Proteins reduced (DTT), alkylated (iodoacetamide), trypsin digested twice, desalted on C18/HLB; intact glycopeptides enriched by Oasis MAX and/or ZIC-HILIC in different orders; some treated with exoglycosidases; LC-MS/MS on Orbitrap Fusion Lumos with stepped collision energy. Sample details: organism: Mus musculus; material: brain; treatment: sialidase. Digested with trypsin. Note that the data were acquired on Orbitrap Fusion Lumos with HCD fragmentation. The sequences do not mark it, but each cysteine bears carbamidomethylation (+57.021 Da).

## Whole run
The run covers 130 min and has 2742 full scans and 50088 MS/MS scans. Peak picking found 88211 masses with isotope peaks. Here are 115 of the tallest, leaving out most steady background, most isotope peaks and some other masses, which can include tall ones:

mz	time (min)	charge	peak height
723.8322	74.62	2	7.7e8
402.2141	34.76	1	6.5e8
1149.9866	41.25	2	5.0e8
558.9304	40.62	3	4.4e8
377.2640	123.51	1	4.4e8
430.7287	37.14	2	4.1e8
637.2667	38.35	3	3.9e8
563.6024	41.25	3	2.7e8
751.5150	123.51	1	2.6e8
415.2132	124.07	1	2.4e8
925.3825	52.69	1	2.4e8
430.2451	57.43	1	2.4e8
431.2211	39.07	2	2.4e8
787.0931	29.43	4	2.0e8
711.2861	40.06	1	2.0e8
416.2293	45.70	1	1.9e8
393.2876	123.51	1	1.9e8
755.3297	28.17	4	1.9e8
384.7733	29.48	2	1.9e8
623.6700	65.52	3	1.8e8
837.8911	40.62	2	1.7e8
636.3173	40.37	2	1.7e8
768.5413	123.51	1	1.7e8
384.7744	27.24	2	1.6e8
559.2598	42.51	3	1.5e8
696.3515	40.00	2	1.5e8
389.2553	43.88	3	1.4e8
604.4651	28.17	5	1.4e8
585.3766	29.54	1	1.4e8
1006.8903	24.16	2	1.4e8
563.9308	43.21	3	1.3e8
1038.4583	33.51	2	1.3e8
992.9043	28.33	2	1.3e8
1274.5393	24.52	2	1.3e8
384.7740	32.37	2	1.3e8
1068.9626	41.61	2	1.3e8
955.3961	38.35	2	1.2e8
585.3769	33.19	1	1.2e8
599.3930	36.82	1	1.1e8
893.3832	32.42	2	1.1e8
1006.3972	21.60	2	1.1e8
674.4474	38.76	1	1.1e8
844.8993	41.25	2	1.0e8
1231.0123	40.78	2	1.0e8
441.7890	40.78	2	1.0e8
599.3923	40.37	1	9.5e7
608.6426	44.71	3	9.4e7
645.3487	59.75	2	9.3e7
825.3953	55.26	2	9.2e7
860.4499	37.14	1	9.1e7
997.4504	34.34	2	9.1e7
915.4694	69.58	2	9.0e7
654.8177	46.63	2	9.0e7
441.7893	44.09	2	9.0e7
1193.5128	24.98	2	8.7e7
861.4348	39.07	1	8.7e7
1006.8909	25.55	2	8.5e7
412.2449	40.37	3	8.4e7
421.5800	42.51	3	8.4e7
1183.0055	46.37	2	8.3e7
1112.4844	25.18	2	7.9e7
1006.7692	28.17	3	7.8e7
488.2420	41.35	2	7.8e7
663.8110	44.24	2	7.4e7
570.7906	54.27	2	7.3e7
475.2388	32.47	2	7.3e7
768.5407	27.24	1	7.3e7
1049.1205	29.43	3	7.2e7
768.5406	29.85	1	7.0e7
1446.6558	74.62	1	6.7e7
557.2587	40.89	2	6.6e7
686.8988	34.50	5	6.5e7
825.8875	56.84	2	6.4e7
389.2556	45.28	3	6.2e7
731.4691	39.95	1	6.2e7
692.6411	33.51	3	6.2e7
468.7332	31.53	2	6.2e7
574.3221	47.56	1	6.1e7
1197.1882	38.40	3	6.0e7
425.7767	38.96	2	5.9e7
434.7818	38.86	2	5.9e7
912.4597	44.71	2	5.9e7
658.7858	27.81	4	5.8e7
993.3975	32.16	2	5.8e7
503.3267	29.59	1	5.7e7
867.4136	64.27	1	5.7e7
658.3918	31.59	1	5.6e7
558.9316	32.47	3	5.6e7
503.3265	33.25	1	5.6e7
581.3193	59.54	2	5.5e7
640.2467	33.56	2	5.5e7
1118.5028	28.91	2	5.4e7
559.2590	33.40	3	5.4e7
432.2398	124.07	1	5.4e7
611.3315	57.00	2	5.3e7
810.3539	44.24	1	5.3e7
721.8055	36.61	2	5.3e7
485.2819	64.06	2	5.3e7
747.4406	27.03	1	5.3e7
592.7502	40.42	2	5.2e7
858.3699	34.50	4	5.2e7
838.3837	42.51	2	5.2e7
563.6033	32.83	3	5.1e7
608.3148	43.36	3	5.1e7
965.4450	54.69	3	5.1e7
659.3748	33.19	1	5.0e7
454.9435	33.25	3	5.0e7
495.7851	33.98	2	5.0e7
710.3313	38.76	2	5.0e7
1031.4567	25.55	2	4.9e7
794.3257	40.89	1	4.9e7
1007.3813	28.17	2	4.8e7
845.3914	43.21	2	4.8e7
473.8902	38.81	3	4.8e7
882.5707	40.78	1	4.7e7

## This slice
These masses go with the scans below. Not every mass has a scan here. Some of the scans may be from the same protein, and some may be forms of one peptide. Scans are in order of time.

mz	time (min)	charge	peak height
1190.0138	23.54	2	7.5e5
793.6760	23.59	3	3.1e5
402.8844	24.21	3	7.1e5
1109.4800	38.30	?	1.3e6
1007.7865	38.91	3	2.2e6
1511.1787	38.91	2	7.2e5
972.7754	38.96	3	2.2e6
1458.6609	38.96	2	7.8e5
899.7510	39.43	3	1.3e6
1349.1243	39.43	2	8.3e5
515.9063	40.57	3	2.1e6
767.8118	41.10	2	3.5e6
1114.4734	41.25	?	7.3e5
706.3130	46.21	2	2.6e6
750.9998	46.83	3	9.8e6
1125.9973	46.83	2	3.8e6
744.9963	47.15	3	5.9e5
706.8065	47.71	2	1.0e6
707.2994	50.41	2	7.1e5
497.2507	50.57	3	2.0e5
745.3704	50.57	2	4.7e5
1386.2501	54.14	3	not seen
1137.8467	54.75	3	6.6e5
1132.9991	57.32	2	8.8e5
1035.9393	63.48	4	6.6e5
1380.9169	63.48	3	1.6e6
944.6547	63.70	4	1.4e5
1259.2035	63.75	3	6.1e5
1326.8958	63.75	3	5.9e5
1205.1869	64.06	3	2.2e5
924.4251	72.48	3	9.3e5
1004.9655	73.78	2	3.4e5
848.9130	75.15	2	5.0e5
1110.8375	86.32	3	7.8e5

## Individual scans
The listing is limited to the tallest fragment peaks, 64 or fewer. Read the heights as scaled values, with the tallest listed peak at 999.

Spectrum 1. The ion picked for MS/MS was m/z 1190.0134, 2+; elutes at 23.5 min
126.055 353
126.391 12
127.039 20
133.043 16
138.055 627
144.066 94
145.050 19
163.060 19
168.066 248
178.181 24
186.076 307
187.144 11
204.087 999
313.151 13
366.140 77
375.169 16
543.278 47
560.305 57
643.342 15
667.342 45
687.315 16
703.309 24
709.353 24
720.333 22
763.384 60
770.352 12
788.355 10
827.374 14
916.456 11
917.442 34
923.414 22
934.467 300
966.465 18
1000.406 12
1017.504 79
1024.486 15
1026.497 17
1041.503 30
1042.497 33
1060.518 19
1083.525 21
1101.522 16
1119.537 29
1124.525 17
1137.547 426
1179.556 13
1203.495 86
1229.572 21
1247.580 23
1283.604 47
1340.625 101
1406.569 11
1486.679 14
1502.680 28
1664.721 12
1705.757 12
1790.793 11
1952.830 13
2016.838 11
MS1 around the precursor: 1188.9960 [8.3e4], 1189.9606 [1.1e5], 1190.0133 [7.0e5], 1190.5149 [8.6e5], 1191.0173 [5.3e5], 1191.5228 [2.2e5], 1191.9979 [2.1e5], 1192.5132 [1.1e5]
Annotated peaks: 560.31: y5; 720.33: y6 +C; 375.17: b3 +TLC; 687.32: b6 +PNT; 788.36: b7 +T; 543.28: y5-NH3; 703.31: y6-NH3; 770.35: b7-H2O; 187.14: a2; 138.06: ox HexNAc fragment; 144.07: ox HexNAc fragment; 168.07: ox HexNAc-2H2O; 186.08: ox HexNAc-H2O; 204.09: ox HexNAc; 366.14: ox HexHexNAc; 934.47: Y0; 1137.55: Y1; 1283.60: Y1+Fuc; 1340.63: Y2; 1486.68: Y2+Fuc; 1502.68: Y3; 1664.72: Y4; 313.15: internal PNT; 133.04: Imm-C(cam)
Putative IDs: {"TLCPNTTK plus an N-glycan near 1445 Da; its composition is open": "probable, 90%"}
Protein: Metabotropic glutamate receptor 3 (Grm3, Q9QYS2)

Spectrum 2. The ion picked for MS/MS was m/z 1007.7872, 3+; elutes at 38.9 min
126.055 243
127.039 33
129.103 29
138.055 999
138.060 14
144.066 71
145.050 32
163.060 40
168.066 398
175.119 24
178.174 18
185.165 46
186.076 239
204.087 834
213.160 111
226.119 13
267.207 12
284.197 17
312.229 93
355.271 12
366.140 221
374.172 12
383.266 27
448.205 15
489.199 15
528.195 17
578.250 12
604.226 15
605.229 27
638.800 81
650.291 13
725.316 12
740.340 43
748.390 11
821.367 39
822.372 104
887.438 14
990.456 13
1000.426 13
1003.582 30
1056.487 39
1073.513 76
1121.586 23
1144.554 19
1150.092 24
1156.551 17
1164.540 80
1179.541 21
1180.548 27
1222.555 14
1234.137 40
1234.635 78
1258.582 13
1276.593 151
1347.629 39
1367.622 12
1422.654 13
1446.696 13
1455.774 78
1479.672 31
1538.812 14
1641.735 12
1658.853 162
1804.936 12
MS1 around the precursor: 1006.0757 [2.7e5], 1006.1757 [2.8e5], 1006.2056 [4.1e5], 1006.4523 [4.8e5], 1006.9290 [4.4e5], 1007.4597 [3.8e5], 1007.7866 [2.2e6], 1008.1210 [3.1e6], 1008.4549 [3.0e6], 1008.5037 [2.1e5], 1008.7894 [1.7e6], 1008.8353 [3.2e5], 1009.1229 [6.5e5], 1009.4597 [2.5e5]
Annotated peaks: 1073.51: y10; 1144.55: y11 +A; 213.16: b2 +VL; 312.23: b3 +V; 383.27: b4 +A; 129.10: y1-H2O; 1056.49: y10-NH3; 185.17: a2; 355.27: a4; 138.06: ox HexNAc fragment; 144.07: ox HexNAc fragment; 168.07: ox HexNAc-2H2O; 186.08: ox HexNAc-H2O; 204.09: ox HexNAc; 366.14: ox HexHexNAc; 528.20: ox Hex2HexNAc; 1455.77: Y0; 1658.85: Y1; 284.20: internal LVA
Putative IDs: {"VLVAPPSEEANTTK with an N-glycan of about 1566 Da, composition not settled": "probable, 90%"}
Protein: Excitatory amino acid transporter 2 (Slc1a2, P43006)

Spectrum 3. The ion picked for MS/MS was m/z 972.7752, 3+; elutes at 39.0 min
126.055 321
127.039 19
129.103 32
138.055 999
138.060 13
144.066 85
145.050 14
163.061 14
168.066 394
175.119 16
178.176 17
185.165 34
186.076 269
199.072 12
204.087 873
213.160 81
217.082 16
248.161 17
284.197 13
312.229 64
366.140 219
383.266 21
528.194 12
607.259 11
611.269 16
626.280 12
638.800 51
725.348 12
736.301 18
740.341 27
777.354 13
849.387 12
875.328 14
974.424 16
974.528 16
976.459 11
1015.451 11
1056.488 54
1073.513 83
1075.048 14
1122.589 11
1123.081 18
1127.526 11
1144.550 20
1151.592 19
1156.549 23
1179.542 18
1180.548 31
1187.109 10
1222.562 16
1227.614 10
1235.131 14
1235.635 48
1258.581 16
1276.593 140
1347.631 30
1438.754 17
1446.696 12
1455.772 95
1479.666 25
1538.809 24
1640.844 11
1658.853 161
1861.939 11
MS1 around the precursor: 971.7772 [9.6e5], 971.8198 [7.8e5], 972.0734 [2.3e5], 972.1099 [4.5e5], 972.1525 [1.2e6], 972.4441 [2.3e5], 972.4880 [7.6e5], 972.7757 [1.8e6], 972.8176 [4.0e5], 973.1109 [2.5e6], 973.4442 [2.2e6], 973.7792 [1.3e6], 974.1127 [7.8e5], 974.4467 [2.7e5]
Annotated peaks: 248.16: y2 +TK; 976.46: y9; 1073.51: y10 +P; 1144.55: y11 +A; 213.16: b2 +VL; 312.23: b3 +V; 383.27: b4 +A; 129.10: y1-H2O; 1056.49: y10-NH3; 1127.53: y11-NH3; 185.17: a2; 138.06: ox HexNAc fragment; 144.07: ox HexNAc fragment; 168.07: ox HexNAc-2H2O; 186.08: ox HexNAc-H2O; 204.09: ox HexNAc; 366.14: ox HexHexNAc; 528.19: ox Hex2HexNAc; 1455.77: Y0; 1658.85: Y1; 1861.94: Y2; 199.07: internal SE-H2O; 217.08: internal SE; 284.20: internal LVA; 611.27: internal PPSEEA
Putative IDs: {"VLVAPPSEEAN(+1460.53)TTK": "probable, 90%"}
Protein: Excitatory amino acid transporter 2 (Slc1a2, P43006)

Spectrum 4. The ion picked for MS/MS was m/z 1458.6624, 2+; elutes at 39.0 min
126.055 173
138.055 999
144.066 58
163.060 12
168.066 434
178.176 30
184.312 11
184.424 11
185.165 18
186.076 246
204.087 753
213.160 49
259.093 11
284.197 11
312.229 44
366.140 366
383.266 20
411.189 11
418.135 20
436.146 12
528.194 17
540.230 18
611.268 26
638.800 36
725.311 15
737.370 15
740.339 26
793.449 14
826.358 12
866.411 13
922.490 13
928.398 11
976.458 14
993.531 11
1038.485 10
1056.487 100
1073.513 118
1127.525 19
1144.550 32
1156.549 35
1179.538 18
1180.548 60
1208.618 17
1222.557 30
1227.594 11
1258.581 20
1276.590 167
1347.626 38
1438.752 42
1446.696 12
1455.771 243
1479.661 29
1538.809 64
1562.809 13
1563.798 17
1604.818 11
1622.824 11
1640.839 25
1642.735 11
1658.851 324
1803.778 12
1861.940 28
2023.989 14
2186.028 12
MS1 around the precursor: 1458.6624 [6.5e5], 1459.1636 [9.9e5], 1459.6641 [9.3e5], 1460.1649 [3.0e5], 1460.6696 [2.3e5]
Annotated peaks: 976.46: y9; 1073.51: y10 +P; 1144.55: y11 +A; 213.16: b2 +VL; 312.23: b3 +V; 383.27: b4 +A; 793.45: b8; 922.49: b9 +E; 993.53: b10 +A; 1208.62: b12 +NT; 1056.49: y10-NH3; 1127.53: y11-NH3; 185.17: a2; 138.06: ox HexNAc fragment; 144.07: ox HexNAc fragment; 168.07: ox HexNAc-2H2O; 186.08: ox HexNAc-H2O; 204.09: ox HexNAc; 366.14: ox HexHexNAc; 528.19: ox Hex2HexNAc; 1455.77: Y0; 1658.85: Y1; 1861.94: Y2; 2023.99: Y3; 2186.03: Y4; 259.09: internal EE; 284.20: internal LVA; 411.19: internal PPSE; 540.23: internal PPSEE; 611.27: internal PPSEEA
Putative IDs: {"VLVAPPSEEAN(+1460.53)TTK": "probable, 90%"}
Protein: Excitatory amino acid transporter 2 (Slc1a2, P43006)

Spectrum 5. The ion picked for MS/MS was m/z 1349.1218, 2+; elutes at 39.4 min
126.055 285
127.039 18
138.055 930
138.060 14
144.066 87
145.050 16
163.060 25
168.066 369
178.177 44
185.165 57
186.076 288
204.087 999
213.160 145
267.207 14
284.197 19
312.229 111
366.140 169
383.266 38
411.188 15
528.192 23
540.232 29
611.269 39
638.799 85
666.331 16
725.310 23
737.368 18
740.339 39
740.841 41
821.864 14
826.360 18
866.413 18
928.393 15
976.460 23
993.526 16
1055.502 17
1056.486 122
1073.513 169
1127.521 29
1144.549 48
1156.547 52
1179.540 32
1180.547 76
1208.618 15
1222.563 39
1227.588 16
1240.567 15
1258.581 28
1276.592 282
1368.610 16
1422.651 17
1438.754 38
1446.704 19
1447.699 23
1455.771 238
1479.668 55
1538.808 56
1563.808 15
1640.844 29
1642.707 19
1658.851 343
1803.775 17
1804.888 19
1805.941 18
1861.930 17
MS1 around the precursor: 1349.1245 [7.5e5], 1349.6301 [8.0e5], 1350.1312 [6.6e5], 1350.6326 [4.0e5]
Annotated peaks: 976.46: y9; 1073.51: y10 +P; 1144.55: y11 +A; 213.16: b2 +VL; 312.23: b3 +V; 383.27: b4 +A; 993.53: b10; 1208.62: b12 +NT; 1055.50: y10-H2O; 1056.49: y10-NH3; 1127.52: y11-NH3; 185.17: a2; 138.06: ox HexNAc fragment; 144.07: ox HexNAc fragment; 168.07: ox HexNAc-2H2O; 186.08: ox HexNAc-H2O; 204.09: ox HexNAc; 366.14: ox HexHexNAc; 528.19: ox Hex2HexNAc; 1455.77: Y0; 1658.85: Y1; 1861.93: Y2; 284.20: internal LVA; 411.19: internal PPSE; 540.23: internal PPSEE; 611.27: internal PPSEEA
Putative IDs: {"VLVAPPSEEAN(+1241.45)TTK": "probable, 90%"}
Protein: Excitatory amino acid transporter 2 (Slc1a2, P43006)

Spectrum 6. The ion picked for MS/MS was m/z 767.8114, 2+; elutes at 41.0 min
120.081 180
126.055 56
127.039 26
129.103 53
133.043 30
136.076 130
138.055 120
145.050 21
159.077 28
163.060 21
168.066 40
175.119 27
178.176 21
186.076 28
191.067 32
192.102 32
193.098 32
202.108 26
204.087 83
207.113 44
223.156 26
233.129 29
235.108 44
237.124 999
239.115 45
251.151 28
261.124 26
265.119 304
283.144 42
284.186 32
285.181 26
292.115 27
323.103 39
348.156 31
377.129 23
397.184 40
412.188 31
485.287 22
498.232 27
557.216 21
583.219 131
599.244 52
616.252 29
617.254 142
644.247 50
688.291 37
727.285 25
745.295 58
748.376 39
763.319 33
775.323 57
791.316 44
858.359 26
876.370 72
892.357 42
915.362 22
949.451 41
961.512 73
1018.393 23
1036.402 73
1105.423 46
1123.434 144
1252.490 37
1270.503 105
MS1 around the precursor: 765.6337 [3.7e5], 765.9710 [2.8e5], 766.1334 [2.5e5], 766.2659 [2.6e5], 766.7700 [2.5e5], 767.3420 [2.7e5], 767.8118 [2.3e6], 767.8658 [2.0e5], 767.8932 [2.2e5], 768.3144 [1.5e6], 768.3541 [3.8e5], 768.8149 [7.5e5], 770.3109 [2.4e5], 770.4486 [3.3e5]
Annotated peaks: 191.07: y2 +GD; 292.12: y3 +T; 617.25: y6 +HTS; 688.29: y7 +A; 775.32: y8 +S; 876.37: y9 +T; 1036.40: y10 +C; 1123.43: y11 +S; 1270.50: y12 +F; 265.12: b2 +TY; 412.19: b3 +F; 599.24: y6-H2O; 858.36: y9-H2O; 1018.39: y10-H2O; 1105.42: y11-H2O; 1252.49: y12-H2O; 237.12: a2; 159.08: internal SA; 207.11: internal FS-CO; 235.11: internal FS; 239.12: internal HT; 397.18: internal TSAH; 120.08: Imm-F; 133.04: Imm-C(cam); 136.08: Imm-Y
Putative IDs: {"TYFSCTSAHTSTGD": "confident, 99%"}
Protein: Succinate dehydrogenase [ubiquinone] flavoprotein subunit, mitochondrial (Sdha, Q8K2B3)

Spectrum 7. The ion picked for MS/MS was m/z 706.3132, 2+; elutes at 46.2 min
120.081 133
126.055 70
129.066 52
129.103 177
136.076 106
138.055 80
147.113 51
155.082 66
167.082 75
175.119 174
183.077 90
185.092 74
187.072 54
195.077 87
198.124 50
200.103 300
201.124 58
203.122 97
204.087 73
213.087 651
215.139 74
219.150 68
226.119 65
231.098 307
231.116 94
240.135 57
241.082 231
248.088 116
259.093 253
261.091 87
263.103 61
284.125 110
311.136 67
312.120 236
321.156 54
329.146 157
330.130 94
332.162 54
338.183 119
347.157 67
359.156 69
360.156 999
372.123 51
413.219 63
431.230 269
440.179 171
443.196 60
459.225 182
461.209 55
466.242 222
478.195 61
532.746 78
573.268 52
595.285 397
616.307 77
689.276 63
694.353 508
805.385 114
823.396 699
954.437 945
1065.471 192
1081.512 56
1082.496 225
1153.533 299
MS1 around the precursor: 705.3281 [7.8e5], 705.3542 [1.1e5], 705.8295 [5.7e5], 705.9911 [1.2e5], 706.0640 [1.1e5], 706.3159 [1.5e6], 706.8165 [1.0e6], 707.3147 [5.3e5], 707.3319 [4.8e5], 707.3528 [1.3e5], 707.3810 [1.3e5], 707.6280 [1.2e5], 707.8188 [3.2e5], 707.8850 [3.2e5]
Annotated peaks: 175.12: y1 +R; 338.18: y2 +Y; 466.24: y3 +Q; 595.29: y4 +E; 694.35: y5 +V; 823.40: y6 +E; 954.44: y7 +M; 1082.50: y8 +Q; 1153.53: y9 +A; 259.09: b2 +EE; 330.13: b3 +A; 321.16: y2-NH3; 805.39: y6-H2O; 1065.47: y8-NH3; 532.75: y8-H2O 2+; 241.08: b2-H2O; 312.12: b3-H2O; 440.18: b4-H2O; 231.10: a2; 200.10: internal AQ; 261.09: internal ME; 311.14: internal EAQ-H2O; 329.15: internal EAQ; 136.08: Imm-Y
Putative IDs: {"EEAQMEVEQYR": "confident, 99%"}
Protein: V-type proton ATPase subunit G 2 (Atp6v1g2, Q9WTT4)

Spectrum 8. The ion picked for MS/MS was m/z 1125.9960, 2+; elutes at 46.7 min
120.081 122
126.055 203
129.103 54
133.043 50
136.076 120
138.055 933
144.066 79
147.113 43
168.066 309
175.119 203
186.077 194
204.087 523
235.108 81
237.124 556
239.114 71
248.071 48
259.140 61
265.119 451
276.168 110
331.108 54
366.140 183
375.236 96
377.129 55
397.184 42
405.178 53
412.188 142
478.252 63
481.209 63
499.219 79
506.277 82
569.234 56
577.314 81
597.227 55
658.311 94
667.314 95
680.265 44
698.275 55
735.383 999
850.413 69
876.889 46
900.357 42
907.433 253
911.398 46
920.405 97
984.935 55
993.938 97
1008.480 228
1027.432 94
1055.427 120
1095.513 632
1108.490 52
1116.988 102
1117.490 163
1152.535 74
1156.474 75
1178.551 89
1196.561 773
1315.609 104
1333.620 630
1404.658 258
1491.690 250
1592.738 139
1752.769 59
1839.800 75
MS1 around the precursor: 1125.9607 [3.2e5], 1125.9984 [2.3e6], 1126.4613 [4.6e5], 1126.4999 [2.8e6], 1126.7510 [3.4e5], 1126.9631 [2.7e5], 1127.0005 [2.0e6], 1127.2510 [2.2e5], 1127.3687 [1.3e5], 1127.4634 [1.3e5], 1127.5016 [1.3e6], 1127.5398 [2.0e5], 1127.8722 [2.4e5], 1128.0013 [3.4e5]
Compared with scan 6, this peptide measures about 716.37 Da heavier. Shared peaks include that scan's b2 and b3. Moved by the same mass: that scan's y2 to 907.43 (y9 here), y3 to 1008.48 (y10 here), y6 to 1333.62 (y13 here), y7 to 1404.66 (y14 here), y8 to 1491.69 (y15 here).
Annotated peaks: 175.12: y1 +R; 276.17: y2 +T; 375.24: y3 +V; 506.28: y4 +M; 577.31: y5 +A; 735.38: y7 +GT; 850.41: y8 +D; 907.43: y9 +G; 1008.48: y10 +T; 1095.51: y11 +S; 1196.56: y12 +T; 1333.62: y13 +H; 667.31: y13 2+; 1404.66: y14 +A; 1491.69: y15 +S; 1592.74: y16 +T; 1752.77: y17 +C; 876.89: y17 2+; 1839.80: y18 +S; 920.41: y18 2+; 993.94: y19 2+ +F; 265.12: b2 +TY; 412.19: b3 +F; 499.22: b4 +S; 1055.43: b9; 1156.47: b10 +T; 259.14: y2-NH3; 1178.55: y12-H2O; 1315.61: y13-H2O; 658.31: y13-H2O 2+; 911.40: y18-H2O 2+; 984.94: y19-H2O 2+; 481.21: b4-H2O; 900.36: b8-H2O; 237.12: a2; 1027.43: a9; 1116.99: parent-H2O 2+; 1117.49: parent-NH3 2+; 235.11: internal FS; 239.11: internal HT; 248.07: internal SC; 397.18: internal TSAH; 120.08: Imm-F; 133.04: Imm-C(cam); 136.08: Imm-Y
Putative IDs: {"TYFSCTSAHTSTGDGTAMVTR": "confident, 99%"}
Protein: Succinate dehydrogenase [ubiquinone] flavoprotein subunit, mitochondrial (Sdha, Q8K2B3)

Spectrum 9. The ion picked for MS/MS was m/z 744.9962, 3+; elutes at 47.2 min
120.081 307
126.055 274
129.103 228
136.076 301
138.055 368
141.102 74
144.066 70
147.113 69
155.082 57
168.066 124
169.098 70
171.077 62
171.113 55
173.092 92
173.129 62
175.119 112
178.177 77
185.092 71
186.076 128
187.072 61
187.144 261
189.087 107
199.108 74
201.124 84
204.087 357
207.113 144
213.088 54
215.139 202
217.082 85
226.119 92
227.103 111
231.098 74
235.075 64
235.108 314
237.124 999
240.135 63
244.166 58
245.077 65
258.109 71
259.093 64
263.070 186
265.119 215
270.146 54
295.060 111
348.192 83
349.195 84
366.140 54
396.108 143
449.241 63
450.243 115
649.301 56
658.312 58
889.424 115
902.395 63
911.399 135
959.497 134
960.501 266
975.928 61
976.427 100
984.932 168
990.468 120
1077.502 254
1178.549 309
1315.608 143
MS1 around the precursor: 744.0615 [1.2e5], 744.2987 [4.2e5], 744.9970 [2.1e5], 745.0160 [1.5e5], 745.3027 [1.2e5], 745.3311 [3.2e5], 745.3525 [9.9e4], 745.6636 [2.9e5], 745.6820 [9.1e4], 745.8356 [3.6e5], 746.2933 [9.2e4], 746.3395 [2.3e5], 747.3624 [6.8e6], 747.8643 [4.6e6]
Annotated peaks: 175.12: y1 +R; 889.42: y9; 990.47: y10 +T; 1077.50: y11 +S; 1178.55: y12 +T; 1315.61: y13 +H; 658.31: y13 2+; 911.40: y18 2+; 984.93: y19 2+ +F; 265.12: b2 +TY; 649.30: y13-H2O 2+; 902.40: y18-H2O 2+; 975.93: y19-H2O 2+; 976.43: y19-NH3 2+; 237.12: a2; 120.08: Imm-F; 136.08: Imm-Y
Putative IDs: {"TYFSCTSAHTSTGD(-18.01)GTAMVTR": "unlikely, 15%", "TYFSCTSAHTSTGDGT(-18.01)AMVTR": "unlikely, 10%", "TYFSCTSAHTSTGDGTAMVT(-18.01)R": "unlikely, 10%"}
Protein: Succinate dehydrogenase [ubiquinone] flavoprotein subunit, mitochondrial (Sdha, Q8K2B3), if the peptide is right

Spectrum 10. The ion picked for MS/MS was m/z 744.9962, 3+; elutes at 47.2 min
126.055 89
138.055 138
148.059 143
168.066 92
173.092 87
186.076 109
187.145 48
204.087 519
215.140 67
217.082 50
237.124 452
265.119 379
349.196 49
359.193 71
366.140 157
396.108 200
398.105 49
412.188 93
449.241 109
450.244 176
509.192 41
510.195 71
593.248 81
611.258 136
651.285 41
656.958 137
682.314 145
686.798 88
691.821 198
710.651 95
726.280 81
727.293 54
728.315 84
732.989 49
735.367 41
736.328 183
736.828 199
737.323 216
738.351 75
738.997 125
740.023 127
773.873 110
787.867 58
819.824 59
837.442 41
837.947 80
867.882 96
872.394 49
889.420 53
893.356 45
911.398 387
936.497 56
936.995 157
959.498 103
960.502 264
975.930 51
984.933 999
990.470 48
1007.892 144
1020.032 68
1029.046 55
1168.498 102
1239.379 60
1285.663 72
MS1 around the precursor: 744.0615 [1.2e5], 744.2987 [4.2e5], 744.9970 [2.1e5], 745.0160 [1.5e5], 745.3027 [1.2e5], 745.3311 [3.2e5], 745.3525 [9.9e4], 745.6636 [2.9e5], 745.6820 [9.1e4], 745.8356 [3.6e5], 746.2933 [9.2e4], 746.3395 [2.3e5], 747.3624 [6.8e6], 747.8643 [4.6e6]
Annotated peaks: 889.42: y9; 990.47: y10 +T; 787.87: y16 2+; 867.88: y17 2+ +C; 911.40: y18 2+ +S; 984.93: y19 2+ +F; 656.96: y19 3+; 265.12: b2 +TY; 412.19: b3 +F; 359.19: y7-H2O 2+; 872.39: y9-NH3; 975.93: y19-H2O 2+; 819.82: b16-H2O 2+; 237.12: a2; 739.00: parent-H2O 3+
Putative IDs: {"TYFSCTSAHTSTGD(-18.01)GTAMVTR": "unlikely, 15%", "TYFSCTSAHTSTGDGT(-18.01)AMVTR": "unlikely, 10%", "TYFSCTSAHTSTGDGTAMVT(-18.01)R": "unlikely, 10%"}
Protein: Succinate dehydrogenase [ubiquinone] flavoprotein subunit, mitochondrial (Sdha, Q8K2B3), if the peptide is right

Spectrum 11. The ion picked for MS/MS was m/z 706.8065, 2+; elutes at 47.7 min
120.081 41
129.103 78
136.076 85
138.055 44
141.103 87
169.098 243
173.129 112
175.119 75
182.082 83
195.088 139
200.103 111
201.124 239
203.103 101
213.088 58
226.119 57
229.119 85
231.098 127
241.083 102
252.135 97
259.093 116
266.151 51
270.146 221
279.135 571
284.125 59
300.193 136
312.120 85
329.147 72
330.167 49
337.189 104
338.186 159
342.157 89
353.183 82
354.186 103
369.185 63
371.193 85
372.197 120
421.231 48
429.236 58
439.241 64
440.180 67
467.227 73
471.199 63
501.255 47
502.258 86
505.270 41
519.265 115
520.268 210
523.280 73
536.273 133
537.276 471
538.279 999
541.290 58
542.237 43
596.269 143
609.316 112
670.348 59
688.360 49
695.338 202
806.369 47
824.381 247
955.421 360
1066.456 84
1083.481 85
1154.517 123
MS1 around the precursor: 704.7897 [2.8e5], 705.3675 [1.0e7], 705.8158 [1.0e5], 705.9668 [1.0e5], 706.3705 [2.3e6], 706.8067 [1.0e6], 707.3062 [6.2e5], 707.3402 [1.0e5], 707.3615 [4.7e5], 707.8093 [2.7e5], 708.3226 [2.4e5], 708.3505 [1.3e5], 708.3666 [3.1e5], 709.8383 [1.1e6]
Compared with scan 7, the neutral mass is about 0.99 Da heavier. Shared peaks include that scan's b2, y1 and y2. Moved by the same mass: that scan's y3 to 467.23, y4 to 596.27, y5 to 695.34, y6 to 824.38, y7 to 955.42.
Annotated peaks: 175.12: y1 +R; 338.19: y2 +Y; 467.23: y3 +Q(+0.98); 596.27: y4 +E; 695.34: y5 +V; 824.38: y6 +E; 955.42: y7 +M; 1083.48: y8 +Q; 1154.52: y9 +A; 259.09: b2 +EE; 806.37: y6-H2O; 1066.46: y8-NH3; 241.08: b2-H2O; 312.12: b3-H2O; 440.18: b4-H2O; 231.10: a2; 329.15: internal EAQ; 136.08: Imm-Y
Putative IDs: {"EEAQMEVEQ(+0.98)YR": "confident, 99%"}
Protein: V-type proton ATPase subunit G 2 (Atp6v1g2, Q9WTT4)

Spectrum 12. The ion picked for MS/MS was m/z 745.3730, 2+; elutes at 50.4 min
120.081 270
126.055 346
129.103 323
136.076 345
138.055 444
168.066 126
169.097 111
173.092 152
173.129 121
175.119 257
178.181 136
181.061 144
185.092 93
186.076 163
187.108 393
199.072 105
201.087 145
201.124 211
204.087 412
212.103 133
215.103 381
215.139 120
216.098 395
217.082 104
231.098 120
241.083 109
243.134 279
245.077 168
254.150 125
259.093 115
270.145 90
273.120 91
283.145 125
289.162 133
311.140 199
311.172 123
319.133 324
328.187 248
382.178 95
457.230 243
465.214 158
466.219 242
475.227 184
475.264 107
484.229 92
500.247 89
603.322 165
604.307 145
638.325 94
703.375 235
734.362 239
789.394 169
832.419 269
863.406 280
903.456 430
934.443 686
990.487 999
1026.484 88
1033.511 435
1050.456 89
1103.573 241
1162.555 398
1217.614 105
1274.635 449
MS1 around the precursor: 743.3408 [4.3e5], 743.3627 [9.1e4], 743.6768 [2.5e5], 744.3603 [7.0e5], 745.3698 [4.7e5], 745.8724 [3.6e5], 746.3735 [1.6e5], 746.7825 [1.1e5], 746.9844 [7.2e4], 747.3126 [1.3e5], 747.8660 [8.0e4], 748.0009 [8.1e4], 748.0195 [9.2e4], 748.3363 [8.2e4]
Annotated peaks: 175.12: y1 +R; 475.26: y4 +QAT; 604.31: y5 +E; 703.38: y6 +V; 832.42: y7 +E; 903.46: y8 +A; 990.49: y9 +S; 1103.57: y10 +L; 1217.61: y11 +N; 1274.64: y12 +G; 216.10: b2 +SQ; 273.12: b3 +G; 500.25: b5 +NL; 199.07: b2-NH3
Putative IDs: {"SQGNLSAEVEQATR": "confident, 99%"}
Protein: V-type proton ATPase subunit G 2 (Atp6v1g2, Q9WTT4)

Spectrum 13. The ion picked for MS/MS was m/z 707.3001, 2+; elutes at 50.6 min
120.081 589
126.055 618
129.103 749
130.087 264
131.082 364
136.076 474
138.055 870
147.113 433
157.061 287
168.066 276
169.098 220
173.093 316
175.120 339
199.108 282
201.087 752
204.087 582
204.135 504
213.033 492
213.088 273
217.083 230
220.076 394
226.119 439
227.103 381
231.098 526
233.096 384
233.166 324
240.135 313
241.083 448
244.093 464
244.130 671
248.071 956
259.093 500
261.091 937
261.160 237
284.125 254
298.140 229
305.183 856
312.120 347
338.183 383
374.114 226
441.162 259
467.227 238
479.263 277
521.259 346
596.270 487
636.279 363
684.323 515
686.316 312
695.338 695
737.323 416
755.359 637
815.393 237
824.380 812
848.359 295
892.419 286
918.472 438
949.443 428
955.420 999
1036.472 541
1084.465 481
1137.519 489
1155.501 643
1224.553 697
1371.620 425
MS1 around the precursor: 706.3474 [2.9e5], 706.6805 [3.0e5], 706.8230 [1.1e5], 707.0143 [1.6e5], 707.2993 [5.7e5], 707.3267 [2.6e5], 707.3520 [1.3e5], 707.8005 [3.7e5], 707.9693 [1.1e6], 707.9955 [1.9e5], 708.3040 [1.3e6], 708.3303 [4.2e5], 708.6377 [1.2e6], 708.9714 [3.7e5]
Relative to scan 11, this peptide measures about 0.99 Da heavier. Shared peaks include that scan's b2, y1, y2, y3, y4, y5, y6 and y7. Moved by the same mass: that scan's y8 to 1084.47, y9 to 1155.50.
Annotated peaks: 175.12: y1 +R; 338.18: y2 +Y; 467.23: y3 +Q(+0.98); 596.27: y4 +E; 695.34: y5 +V; 824.38: y6 +E; 955.42: y7 +M; 1084.47: y8 +Q(+0.98); 1155.50: y9 +A; 259.09: b2 +EE; 241.08: b2-H2O; 312.12: b3-H2O; 441.16: b4-H2O; 231.10: a2; 136.08: Imm-Y
Putative IDs: {"EEAQ(+0.98)MEVEQ(+0.98)YR": "confident, 99%"}
Protein: V-type proton ATPase subunit G 2 (Atp6v1g2, Q9WTT4)

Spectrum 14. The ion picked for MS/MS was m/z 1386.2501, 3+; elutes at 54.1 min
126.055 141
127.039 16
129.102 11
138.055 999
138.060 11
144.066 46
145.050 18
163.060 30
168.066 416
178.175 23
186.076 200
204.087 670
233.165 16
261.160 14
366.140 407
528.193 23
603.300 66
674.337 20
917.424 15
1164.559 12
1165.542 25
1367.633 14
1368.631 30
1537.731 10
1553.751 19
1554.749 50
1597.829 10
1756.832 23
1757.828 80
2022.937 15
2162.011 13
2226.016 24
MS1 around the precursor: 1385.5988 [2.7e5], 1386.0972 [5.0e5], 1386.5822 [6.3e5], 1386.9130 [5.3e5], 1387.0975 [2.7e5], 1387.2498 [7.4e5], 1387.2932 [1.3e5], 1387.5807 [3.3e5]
Annotated peaks: nothing assigned
Putative IDs: no confident match

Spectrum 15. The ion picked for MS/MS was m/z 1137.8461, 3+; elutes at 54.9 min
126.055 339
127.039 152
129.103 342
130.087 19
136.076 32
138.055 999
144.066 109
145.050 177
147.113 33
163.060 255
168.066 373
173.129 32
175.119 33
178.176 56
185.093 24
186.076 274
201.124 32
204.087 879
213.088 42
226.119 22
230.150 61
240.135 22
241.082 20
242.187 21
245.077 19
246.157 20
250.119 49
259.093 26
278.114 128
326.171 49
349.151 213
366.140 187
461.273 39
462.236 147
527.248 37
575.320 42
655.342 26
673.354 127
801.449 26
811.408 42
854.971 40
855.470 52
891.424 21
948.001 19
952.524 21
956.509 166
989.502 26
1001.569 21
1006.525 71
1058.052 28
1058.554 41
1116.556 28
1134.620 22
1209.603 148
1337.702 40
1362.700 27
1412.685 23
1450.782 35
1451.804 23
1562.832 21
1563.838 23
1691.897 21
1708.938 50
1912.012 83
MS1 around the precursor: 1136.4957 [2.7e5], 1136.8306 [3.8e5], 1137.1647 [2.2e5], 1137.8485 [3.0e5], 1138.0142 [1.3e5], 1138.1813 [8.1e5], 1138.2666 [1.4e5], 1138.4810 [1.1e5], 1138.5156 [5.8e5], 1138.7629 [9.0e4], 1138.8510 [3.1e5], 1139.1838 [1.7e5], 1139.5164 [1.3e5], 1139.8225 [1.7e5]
Annotated peaks: 147.11: y1 +K; 1006.53: y9; 1134.62: y10 +K; 278.11: b2 +NY; 349.15: b3 +A; 462.24: b4 +I; 575.32: b5 +I; 1562.83: b14; 129.10: y1-H2O; 130.09: y1-NH3; 230.15: y2-H2O; 989.50: y9-NH3; 250.12: a2; 138.06: ox HexNAc fragment; 144.07: ox HexNAc fragment; 168.07: ox HexNAc-2H2O; 186.08: ox HexNAc-H2O; 204.09: ox HexNAc; 366.14: ox HexHexNAc; 854.97: Y0 2+; 956.51: Y1 2+; 1058.05: Y2 2+; 1708.94: Y0; 1912.01: Y1; 242.19: internal IK; 136.08: Imm-Y; 855.47: Y0 2+ iso1; 1058.55: Y2 2+ iso1; 1563.84: b14 iso1
Putative IDs: {"NYAIIKPIGFN(+1702.58)ETTK": "probable, 90%"}
Protein: Integrin beta-8 (Itgb8, Q0VBD0)

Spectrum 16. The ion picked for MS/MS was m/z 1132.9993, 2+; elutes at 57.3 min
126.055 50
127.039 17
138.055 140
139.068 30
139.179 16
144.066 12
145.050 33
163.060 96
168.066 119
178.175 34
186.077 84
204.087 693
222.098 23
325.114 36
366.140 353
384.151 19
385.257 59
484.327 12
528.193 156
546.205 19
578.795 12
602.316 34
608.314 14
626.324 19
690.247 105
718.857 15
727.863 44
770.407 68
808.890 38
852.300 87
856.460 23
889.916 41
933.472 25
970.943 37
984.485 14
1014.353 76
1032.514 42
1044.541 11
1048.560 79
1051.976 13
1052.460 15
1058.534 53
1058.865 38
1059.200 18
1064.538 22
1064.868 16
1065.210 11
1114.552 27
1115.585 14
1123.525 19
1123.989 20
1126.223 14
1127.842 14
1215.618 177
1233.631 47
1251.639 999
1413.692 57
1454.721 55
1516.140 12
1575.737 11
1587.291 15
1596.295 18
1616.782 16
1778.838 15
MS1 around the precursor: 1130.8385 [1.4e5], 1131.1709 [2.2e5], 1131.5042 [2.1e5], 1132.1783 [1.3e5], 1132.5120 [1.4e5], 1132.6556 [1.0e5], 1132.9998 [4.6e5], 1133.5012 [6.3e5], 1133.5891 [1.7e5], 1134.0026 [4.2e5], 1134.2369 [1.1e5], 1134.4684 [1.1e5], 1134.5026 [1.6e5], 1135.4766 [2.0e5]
Annotated peaks: 385.26: y3 +PIR; 484.33: y4 +V; 138.06: ox HexNAc fragment; 144.07: ox HexNAc fragment; 168.07: ox HexNAc-2H2O; 186.08: ox HexNAc-H2O; 204.09: ox HexNAc; 366.14: ox HexHexNAc; 528.19: ox Hex2HexNAc; 626.32: Y1 2+; 727.86: Y2 2+; 808.89: Y3 2+; 889.92: Y4 2+; 970.94: Y5 2+; 1048.56: Y0; 1251.64: Y1; 1454.72: Y2; 1616.78: Y3; 1778.84: Y4
Putative IDs: {"N(+1216.42)YTWVPIR": "probable, 90%"}
Protein: Voltage-dependent calcium channel subunit alpha-2/delta-2 (Cacna2d2, Q6PHS9)

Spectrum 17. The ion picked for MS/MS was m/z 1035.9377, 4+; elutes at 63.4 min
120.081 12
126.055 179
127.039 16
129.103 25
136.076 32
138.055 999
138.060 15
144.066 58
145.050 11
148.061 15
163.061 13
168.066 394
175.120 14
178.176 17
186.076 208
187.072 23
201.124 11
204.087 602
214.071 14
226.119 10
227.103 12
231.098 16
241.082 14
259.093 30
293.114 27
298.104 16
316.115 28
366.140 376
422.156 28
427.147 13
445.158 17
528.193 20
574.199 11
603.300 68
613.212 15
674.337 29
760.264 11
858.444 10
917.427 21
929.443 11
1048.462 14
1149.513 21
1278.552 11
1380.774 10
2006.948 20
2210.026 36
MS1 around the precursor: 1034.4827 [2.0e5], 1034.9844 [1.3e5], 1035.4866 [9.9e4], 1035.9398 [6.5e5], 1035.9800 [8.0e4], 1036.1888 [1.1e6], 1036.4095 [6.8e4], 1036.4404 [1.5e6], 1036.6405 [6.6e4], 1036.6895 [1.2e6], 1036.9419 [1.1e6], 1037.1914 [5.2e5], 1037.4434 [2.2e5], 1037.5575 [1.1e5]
Annotated peaks: 603.30: y5; 674.34: y6 +A; 917.43: y8 +NE; 1048.46: y9 +M; 1149.51: y10 +T; 1278.55: y11 +E; 858.44: b8; 129.10: y1-H2O; 138.06: ox HexNAc fragment; 144.07: ox HexNAc fragment; 168.07: ox HexNAc-2H2O; 186.08: ox HexNAc-H2O; 204.09: ox HexNAc; 366.14: ox HexHexNAc; 528.19: ox Hex2HexNAc; 2006.95: Y0; 2210.03: Y1; 201.12: internal IS; 227.10: internal PE; 231.10: internal ET; 241.08: internal EE-H2O; 259.09: internal EE
Putative IDs: {"AVISMLNETMNEAPEETK with an N-glycan of about 2134 Da, composition not settled": "probable, 90%"}
Protein: Excitatory amino acid transporter 2 (Slc1a2, P43006)

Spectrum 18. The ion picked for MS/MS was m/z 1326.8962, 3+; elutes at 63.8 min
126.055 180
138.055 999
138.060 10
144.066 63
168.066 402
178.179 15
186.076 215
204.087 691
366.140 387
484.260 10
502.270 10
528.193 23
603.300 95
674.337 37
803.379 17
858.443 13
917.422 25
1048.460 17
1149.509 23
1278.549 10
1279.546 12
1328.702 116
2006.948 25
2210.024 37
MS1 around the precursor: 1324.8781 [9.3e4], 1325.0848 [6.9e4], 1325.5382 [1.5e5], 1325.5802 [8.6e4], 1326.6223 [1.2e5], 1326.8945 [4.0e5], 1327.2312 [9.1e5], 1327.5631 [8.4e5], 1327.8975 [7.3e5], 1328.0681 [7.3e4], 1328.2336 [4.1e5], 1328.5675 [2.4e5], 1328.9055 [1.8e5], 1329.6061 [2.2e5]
Annotated peaks: 603.30: y5; 674.34: y6 +A; 803.38: y7 +E; 917.42: y8 +N; 1048.46: y9 +M; 1149.51: y10 +T; 1278.55: y11 +E; 502.27: b5; 858.44: b8 +LNE; 484.26: b5-H2O; 138.06: ox HexNAc fragment; 144.07: ox HexNAc fragment; 168.07: ox HexNAc-2H2O; 186.08: ox HexNAc-H2O; 204.09: ox HexNAc; 366.14: ox HexHexNAc; 528.19: ox Hex2HexNAc; 2006.95: Y0; 2210.02: Y1; 1279.55: y11 iso1
Putative IDs: {"AVISMLNETMNEAPEETK plus an N-glycan near 1972 Da; its composition is open": "probable, 90%"}
Protein: Excitatory amino acid transporter 2 (Slc1a2, P43006)

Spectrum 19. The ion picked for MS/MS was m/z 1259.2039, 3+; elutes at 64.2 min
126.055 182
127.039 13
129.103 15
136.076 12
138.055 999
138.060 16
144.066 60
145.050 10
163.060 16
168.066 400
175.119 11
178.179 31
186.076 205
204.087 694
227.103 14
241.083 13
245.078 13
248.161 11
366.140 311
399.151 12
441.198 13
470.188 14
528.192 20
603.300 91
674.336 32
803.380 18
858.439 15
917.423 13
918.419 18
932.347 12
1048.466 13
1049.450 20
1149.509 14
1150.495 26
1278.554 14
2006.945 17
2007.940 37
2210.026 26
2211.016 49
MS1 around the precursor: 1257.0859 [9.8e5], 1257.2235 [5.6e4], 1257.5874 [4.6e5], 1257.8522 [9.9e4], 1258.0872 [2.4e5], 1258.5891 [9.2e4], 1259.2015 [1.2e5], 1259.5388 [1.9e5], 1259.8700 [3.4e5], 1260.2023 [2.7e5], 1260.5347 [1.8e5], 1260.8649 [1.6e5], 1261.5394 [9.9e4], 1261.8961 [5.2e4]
Annotated peaks: 248.16: y2 +TK; 603.30: y5 +PEE; 674.34: y6 +A; 803.38: y7 +E; 917.42: y8 +N; 1048.47: y9 +M; 1149.51: y10 +T; 1278.55: y11 +E; 858.44: b8; 129.10: y1-H2O; 138.06: ox HexNAc fragment; 144.07: ox HexNAc fragment; 168.07: ox HexNAc-2H2O; 186.08: ox HexNAc-H2O; 204.09: ox HexNAc; 366.14: ox HexHexNAc; 528.19: ox Hex2HexNAc; 2006.95: Y0; 2210.03: Y1; 227.10: internal PE; 2007.94: Y0 iso1; 2211.02: Y1 iso1
Putative IDs: {"AVISMLNETMNEAPEETK, glycosylated (about 1769 Da of glycan, composition uncertain)": "probable, 90%"}
Protein: Excitatory amino acid transporter 2 (Slc1a2, P43006)

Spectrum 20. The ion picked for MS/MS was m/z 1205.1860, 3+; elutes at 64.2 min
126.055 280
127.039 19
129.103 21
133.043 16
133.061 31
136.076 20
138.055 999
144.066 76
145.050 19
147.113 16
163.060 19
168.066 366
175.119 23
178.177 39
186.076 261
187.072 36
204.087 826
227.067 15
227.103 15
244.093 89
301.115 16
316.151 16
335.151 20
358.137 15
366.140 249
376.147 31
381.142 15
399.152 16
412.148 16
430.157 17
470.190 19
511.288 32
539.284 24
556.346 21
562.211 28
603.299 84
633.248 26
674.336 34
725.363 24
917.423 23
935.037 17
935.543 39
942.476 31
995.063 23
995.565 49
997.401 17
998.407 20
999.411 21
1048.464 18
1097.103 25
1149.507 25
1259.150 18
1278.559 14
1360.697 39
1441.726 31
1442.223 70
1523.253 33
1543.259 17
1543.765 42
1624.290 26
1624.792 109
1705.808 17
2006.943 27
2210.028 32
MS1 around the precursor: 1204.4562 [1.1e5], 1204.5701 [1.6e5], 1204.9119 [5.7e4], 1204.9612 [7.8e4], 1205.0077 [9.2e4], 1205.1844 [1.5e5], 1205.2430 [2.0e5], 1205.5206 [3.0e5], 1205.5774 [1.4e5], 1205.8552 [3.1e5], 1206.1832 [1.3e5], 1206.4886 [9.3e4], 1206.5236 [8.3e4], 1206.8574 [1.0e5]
Annotated peaks: 147.11: y1 +K; 603.30: y5; 674.34: y6 +A; 917.42: y8 +NE; 1048.46: y9 +M; 1149.51: y10 +T; 1278.56: y11 +E; 129.10: y1-H2O; 138.06: ox HexNAc fragment; 144.07: ox HexNAc fragment; 168.07: ox HexNAc-2H2O; 186.08: ox HexNAc-H2O; 204.09: ox HexNAc; 366.14: ox HexHexNAc; 2006.94: Y0; 2210.03: Y1; 227.10: internal PE; 244.09: internal NE
Putative IDs: {"AVISMLNETMNEAPEETK with an N-glycan of about 1607 Da, composition not settled": "probable, 90%"}
Protein: Excitatory amino acid transporter 2 (Slc1a2, P43006)

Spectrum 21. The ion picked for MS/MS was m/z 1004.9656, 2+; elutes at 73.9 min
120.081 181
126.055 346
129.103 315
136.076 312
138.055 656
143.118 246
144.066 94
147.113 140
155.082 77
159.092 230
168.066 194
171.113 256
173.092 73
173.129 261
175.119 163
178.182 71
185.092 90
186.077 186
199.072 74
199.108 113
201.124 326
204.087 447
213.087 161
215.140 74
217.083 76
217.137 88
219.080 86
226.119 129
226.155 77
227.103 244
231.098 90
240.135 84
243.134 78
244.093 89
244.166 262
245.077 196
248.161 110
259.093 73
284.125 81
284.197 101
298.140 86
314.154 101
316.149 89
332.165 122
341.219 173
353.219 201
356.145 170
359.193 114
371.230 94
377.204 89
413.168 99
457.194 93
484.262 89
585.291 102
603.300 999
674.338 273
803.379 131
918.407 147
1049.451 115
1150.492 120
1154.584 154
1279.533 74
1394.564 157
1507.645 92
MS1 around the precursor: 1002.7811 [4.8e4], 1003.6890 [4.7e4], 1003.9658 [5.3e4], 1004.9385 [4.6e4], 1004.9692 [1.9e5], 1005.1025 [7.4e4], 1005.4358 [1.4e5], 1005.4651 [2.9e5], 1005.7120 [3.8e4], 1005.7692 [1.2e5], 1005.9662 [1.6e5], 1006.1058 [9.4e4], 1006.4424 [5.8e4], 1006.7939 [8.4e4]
Annotated peaks: 147.11: y1 +K; 248.16: y2 +T; 377.20: y3 +E; 603.30: y5 +PE; 674.34: y6 +A; 803.38: y7 +E; 918.41: y8 +N(+0.98); 1049.45: y9 +M; 1150.49: y10 +T; 1279.53: y11 +E; 1394.56: y12 +N(+0.98); 1507.65: y13 +L; 171.11: b2 +AV; 284.20: b3 +I; 371.23: b4 +S; 129.10: y1-H2O; 359.19: y3-H2O; 585.29: y5-H2O; 353.22: b4-H2O; 484.26: b5-H2O; 143.12: a2; 298.14: internal EAP; 314.15: internal ISM-H2O; 332.17: internal ISM; 356.15: internal PEE; 413.17: internal N(+0.98)EAP; 457.19: internal PEET
Putative IDs: {"AVISMLN(+0.98)ETMN(+0.98)EAPEETK": "confident, 99%"}
Protein: Excitatory amino acid transporter 2 (Slc1a2, P43006)

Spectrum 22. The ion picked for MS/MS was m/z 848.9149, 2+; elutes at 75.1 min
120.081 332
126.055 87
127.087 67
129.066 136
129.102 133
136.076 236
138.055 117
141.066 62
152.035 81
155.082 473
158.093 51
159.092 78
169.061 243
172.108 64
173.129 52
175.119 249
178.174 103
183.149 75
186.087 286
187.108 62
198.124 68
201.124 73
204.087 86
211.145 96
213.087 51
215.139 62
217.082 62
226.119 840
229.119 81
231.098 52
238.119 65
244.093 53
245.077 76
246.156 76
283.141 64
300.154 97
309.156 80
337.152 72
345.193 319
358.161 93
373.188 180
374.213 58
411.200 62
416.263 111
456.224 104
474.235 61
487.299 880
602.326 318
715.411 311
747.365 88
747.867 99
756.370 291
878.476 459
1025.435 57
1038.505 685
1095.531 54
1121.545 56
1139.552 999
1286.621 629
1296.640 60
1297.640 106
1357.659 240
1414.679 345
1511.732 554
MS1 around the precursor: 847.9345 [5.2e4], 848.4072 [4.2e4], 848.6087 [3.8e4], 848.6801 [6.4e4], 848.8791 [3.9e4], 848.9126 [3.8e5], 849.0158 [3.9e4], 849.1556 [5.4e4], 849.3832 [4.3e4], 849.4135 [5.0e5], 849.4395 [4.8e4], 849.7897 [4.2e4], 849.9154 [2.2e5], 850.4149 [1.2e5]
Annotated peaks: 175.12: y1 +R; 246.16: y2 +A; 416.26: y4 +GL; 487.30: y5 +A; 602.33: y6 +D; 715.41: y7 +L; 878.48: y8 +Y; 1038.51: y9 +C; 1139.55: y10 +T; 1286.62: y11 +F; 1357.66: y12 +A; 1414.68: y13 +G; 1511.73: y14 +P; 756.37: y14 2+; 186.09: b2 +GQ; 283.14: b3 +P; 411.20: b5 +GA; 1121.55: y10-H2O; 747.37: y14-H2O 2+; 169.06: b2-NH3; 158.09: a2; 127.09: internal PG-CO; 129.07: internal GA; 155.08: internal PG; 198.12: internal QP-CO; 201.12: internal LD-CO; 226.12: internal QP; 229.12: internal LD; 244.09: internal DAG; 300.15: internal LDA; 373.19: internal PGAF; 474.24: internal PGAFT; 120.08: Imm-F; 136.08: Imm-Y; 747.87: y14-H2O 2+ iso1
Putative IDs: {"GQPGAFTCYLDAGLAR": "confident, 99%"}
Protein: Large ribosomal subunit protein uL18 (Rpl5, P47962)

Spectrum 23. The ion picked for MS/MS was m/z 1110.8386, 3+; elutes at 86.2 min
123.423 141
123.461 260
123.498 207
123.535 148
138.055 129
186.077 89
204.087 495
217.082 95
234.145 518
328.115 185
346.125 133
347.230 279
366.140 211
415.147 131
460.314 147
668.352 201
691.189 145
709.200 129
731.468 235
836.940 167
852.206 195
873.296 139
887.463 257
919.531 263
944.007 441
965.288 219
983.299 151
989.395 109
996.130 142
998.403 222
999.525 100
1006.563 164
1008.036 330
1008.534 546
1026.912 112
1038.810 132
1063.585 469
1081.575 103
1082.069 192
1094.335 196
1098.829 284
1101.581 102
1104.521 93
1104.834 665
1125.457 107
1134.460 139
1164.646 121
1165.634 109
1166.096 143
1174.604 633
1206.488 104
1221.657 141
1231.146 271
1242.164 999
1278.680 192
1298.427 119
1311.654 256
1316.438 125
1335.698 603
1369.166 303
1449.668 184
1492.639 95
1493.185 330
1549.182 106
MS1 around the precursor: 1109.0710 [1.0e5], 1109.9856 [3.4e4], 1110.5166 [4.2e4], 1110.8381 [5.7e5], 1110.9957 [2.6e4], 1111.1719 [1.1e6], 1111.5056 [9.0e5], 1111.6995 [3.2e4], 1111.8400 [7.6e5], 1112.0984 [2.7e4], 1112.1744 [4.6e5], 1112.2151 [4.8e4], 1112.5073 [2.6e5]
Annotated peaks: 1278.68: y12; 1335.70: y13 +G; 668.35: y13 2+; 1174.60: y11-NH3; 1104.83: parent-H2O 3+
Putative IDs: {"S(+79.97)M(+15.99)TCPTTGIPEEMLTHIGSVASSVPLEDFK": "unlikely, 10%", "M(+15.99)AEVEAPTAAETDMKQYQGSGGVAMDVERSR": "unlikely, 10%", "S(+79.97)MTCPTTGIPEEM(+15.99)LTHIGSVASSVPLEDFK": "unlikely, 10%"}
Protein: 2-oxoglutarate dehydrogenase-like, mitochondrial (Ogdhl, E9Q7L0), if the peptide is right

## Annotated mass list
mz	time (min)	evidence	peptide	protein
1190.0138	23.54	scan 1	TLCPNTTK with an N-glycan of about 1445 Da, composition not settled	Grm3
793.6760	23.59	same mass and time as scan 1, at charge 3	TLCPNTTK, glycosylated (about 1445 Da of glycan, composition uncertain)	Grm3
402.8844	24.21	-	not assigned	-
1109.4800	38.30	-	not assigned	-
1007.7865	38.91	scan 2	VLVAPPSEEANTTK plus an N-glycan near 1566 Da; its composition is open	Slc1a2
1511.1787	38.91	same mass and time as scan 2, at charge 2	VLVAPPSEEANTTK plus an N-glycan near 1566 Da; its composition is open	Slc1a2
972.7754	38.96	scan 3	VLVAPPSEEAN(+1460.53)TTK	Slc1a2
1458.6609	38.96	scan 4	VLVAPPSEEAN(+1460.53)TTK	Slc1a2
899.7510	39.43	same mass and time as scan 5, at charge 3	VLVAPPSEEAN(+1241.45)TTK	Slc1a2
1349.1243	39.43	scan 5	VLVAPPSEEAN(+1241.45)TTK	Slc1a2
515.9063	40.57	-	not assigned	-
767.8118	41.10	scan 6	TYFSCTSAHTSTGD	Sdha
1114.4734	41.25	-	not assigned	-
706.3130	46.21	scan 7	EEAQMEVEQYR	Atp6v1g2
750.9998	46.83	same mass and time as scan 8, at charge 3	TYFSCTSAHTSTGDGTAMVTR	Sdha
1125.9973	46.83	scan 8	TYFSCTSAHTSTGDGTAMVTR	Sdha
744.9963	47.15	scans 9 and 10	TYFSCTSAHTSTGD(-18.01)GTAMVTR (only a guess)	Sdha, if the peptide is right
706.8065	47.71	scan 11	EEAQMEVEQ(+0.98)YR	Atp6v1g2
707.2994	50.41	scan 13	EEAQ(+0.98)MEVEQ(+0.98)YR	Atp6v1g2
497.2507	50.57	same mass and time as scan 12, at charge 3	SQGNLSAEVEQATR	Atp6v1g2
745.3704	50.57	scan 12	SQGNLSAEVEQATR	Atp6v1g2
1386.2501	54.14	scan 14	not assigned	-
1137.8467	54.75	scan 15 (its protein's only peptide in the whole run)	NYAIIKPIGFN(+1702.58)ETTK	Itgb8 (rests on one peptide)
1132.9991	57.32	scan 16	N(+1216.42)YTWVPIR	Cacna2d2
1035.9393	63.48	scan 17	AVISMLNETMNEAPEETK plus an N-glycan near 2134 Da; its composition is open	Slc1a2
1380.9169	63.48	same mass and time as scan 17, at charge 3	AVISMLNETMNEAPEETK with an N-glycan of about 2134 Da, composition not settled	Slc1a2
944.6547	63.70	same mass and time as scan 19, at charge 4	AVISMLNETMNEAPEETK, glycosylated (about 1769 Da of glycan, composition uncertain)	Slc1a2
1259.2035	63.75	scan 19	AVISMLNETMNEAPEETK plus an N-glycan near 1769 Da; its composition is open	Slc1a2
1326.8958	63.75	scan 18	AVISMLNETMNEAPEETK carrying about 1972 Da of N-glycan of unsettled composition	Slc1a2
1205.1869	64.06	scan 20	AVISMLNETMNEAPEETK with an N-glycan of about 1607 Da, composition not settled	Slc1a2
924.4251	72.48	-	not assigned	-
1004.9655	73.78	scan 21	AVISMLN(+0.98)ETMN(+0.98)EAPEETK	Slc1a2
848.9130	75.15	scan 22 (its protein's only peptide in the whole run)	GQPGAFTCYLDAGLAR	Rpl5 (rests on one peptide)
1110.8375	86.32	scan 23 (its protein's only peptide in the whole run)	S(+79.97)M(+15.99)TCPTTGIPEEMLTHIGSVASSVPLEDFK (only a guess)	Ogdhl, if the peptide is right (rests on one peptide)

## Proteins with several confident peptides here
- Scans 2, 3, 4, 5, 17, 18, 19, 20 and 21: 2 peptides of Excitatory amino acid transporter 2 (Slc1a2, P43006). These scans cover residues 195-226 of its 572 residues.
- Scans 6 and 8: 2 peptides of Succinate dehydrogenase [ubiquinone] flavoprotein subunit, mitochondrial (Sdha, Q8K2B3). These scans cover residues 262-282 of its 664 residues. Scans 9 and 10 may belong here too.
- Scans 7, 11, 12 and 13: 2 peptides of V-type proton ATPase subunit G 2 (Atp6v1g2, Q9WTT4). These scans cover residues 38-48 and 65-78 of its 118 residues.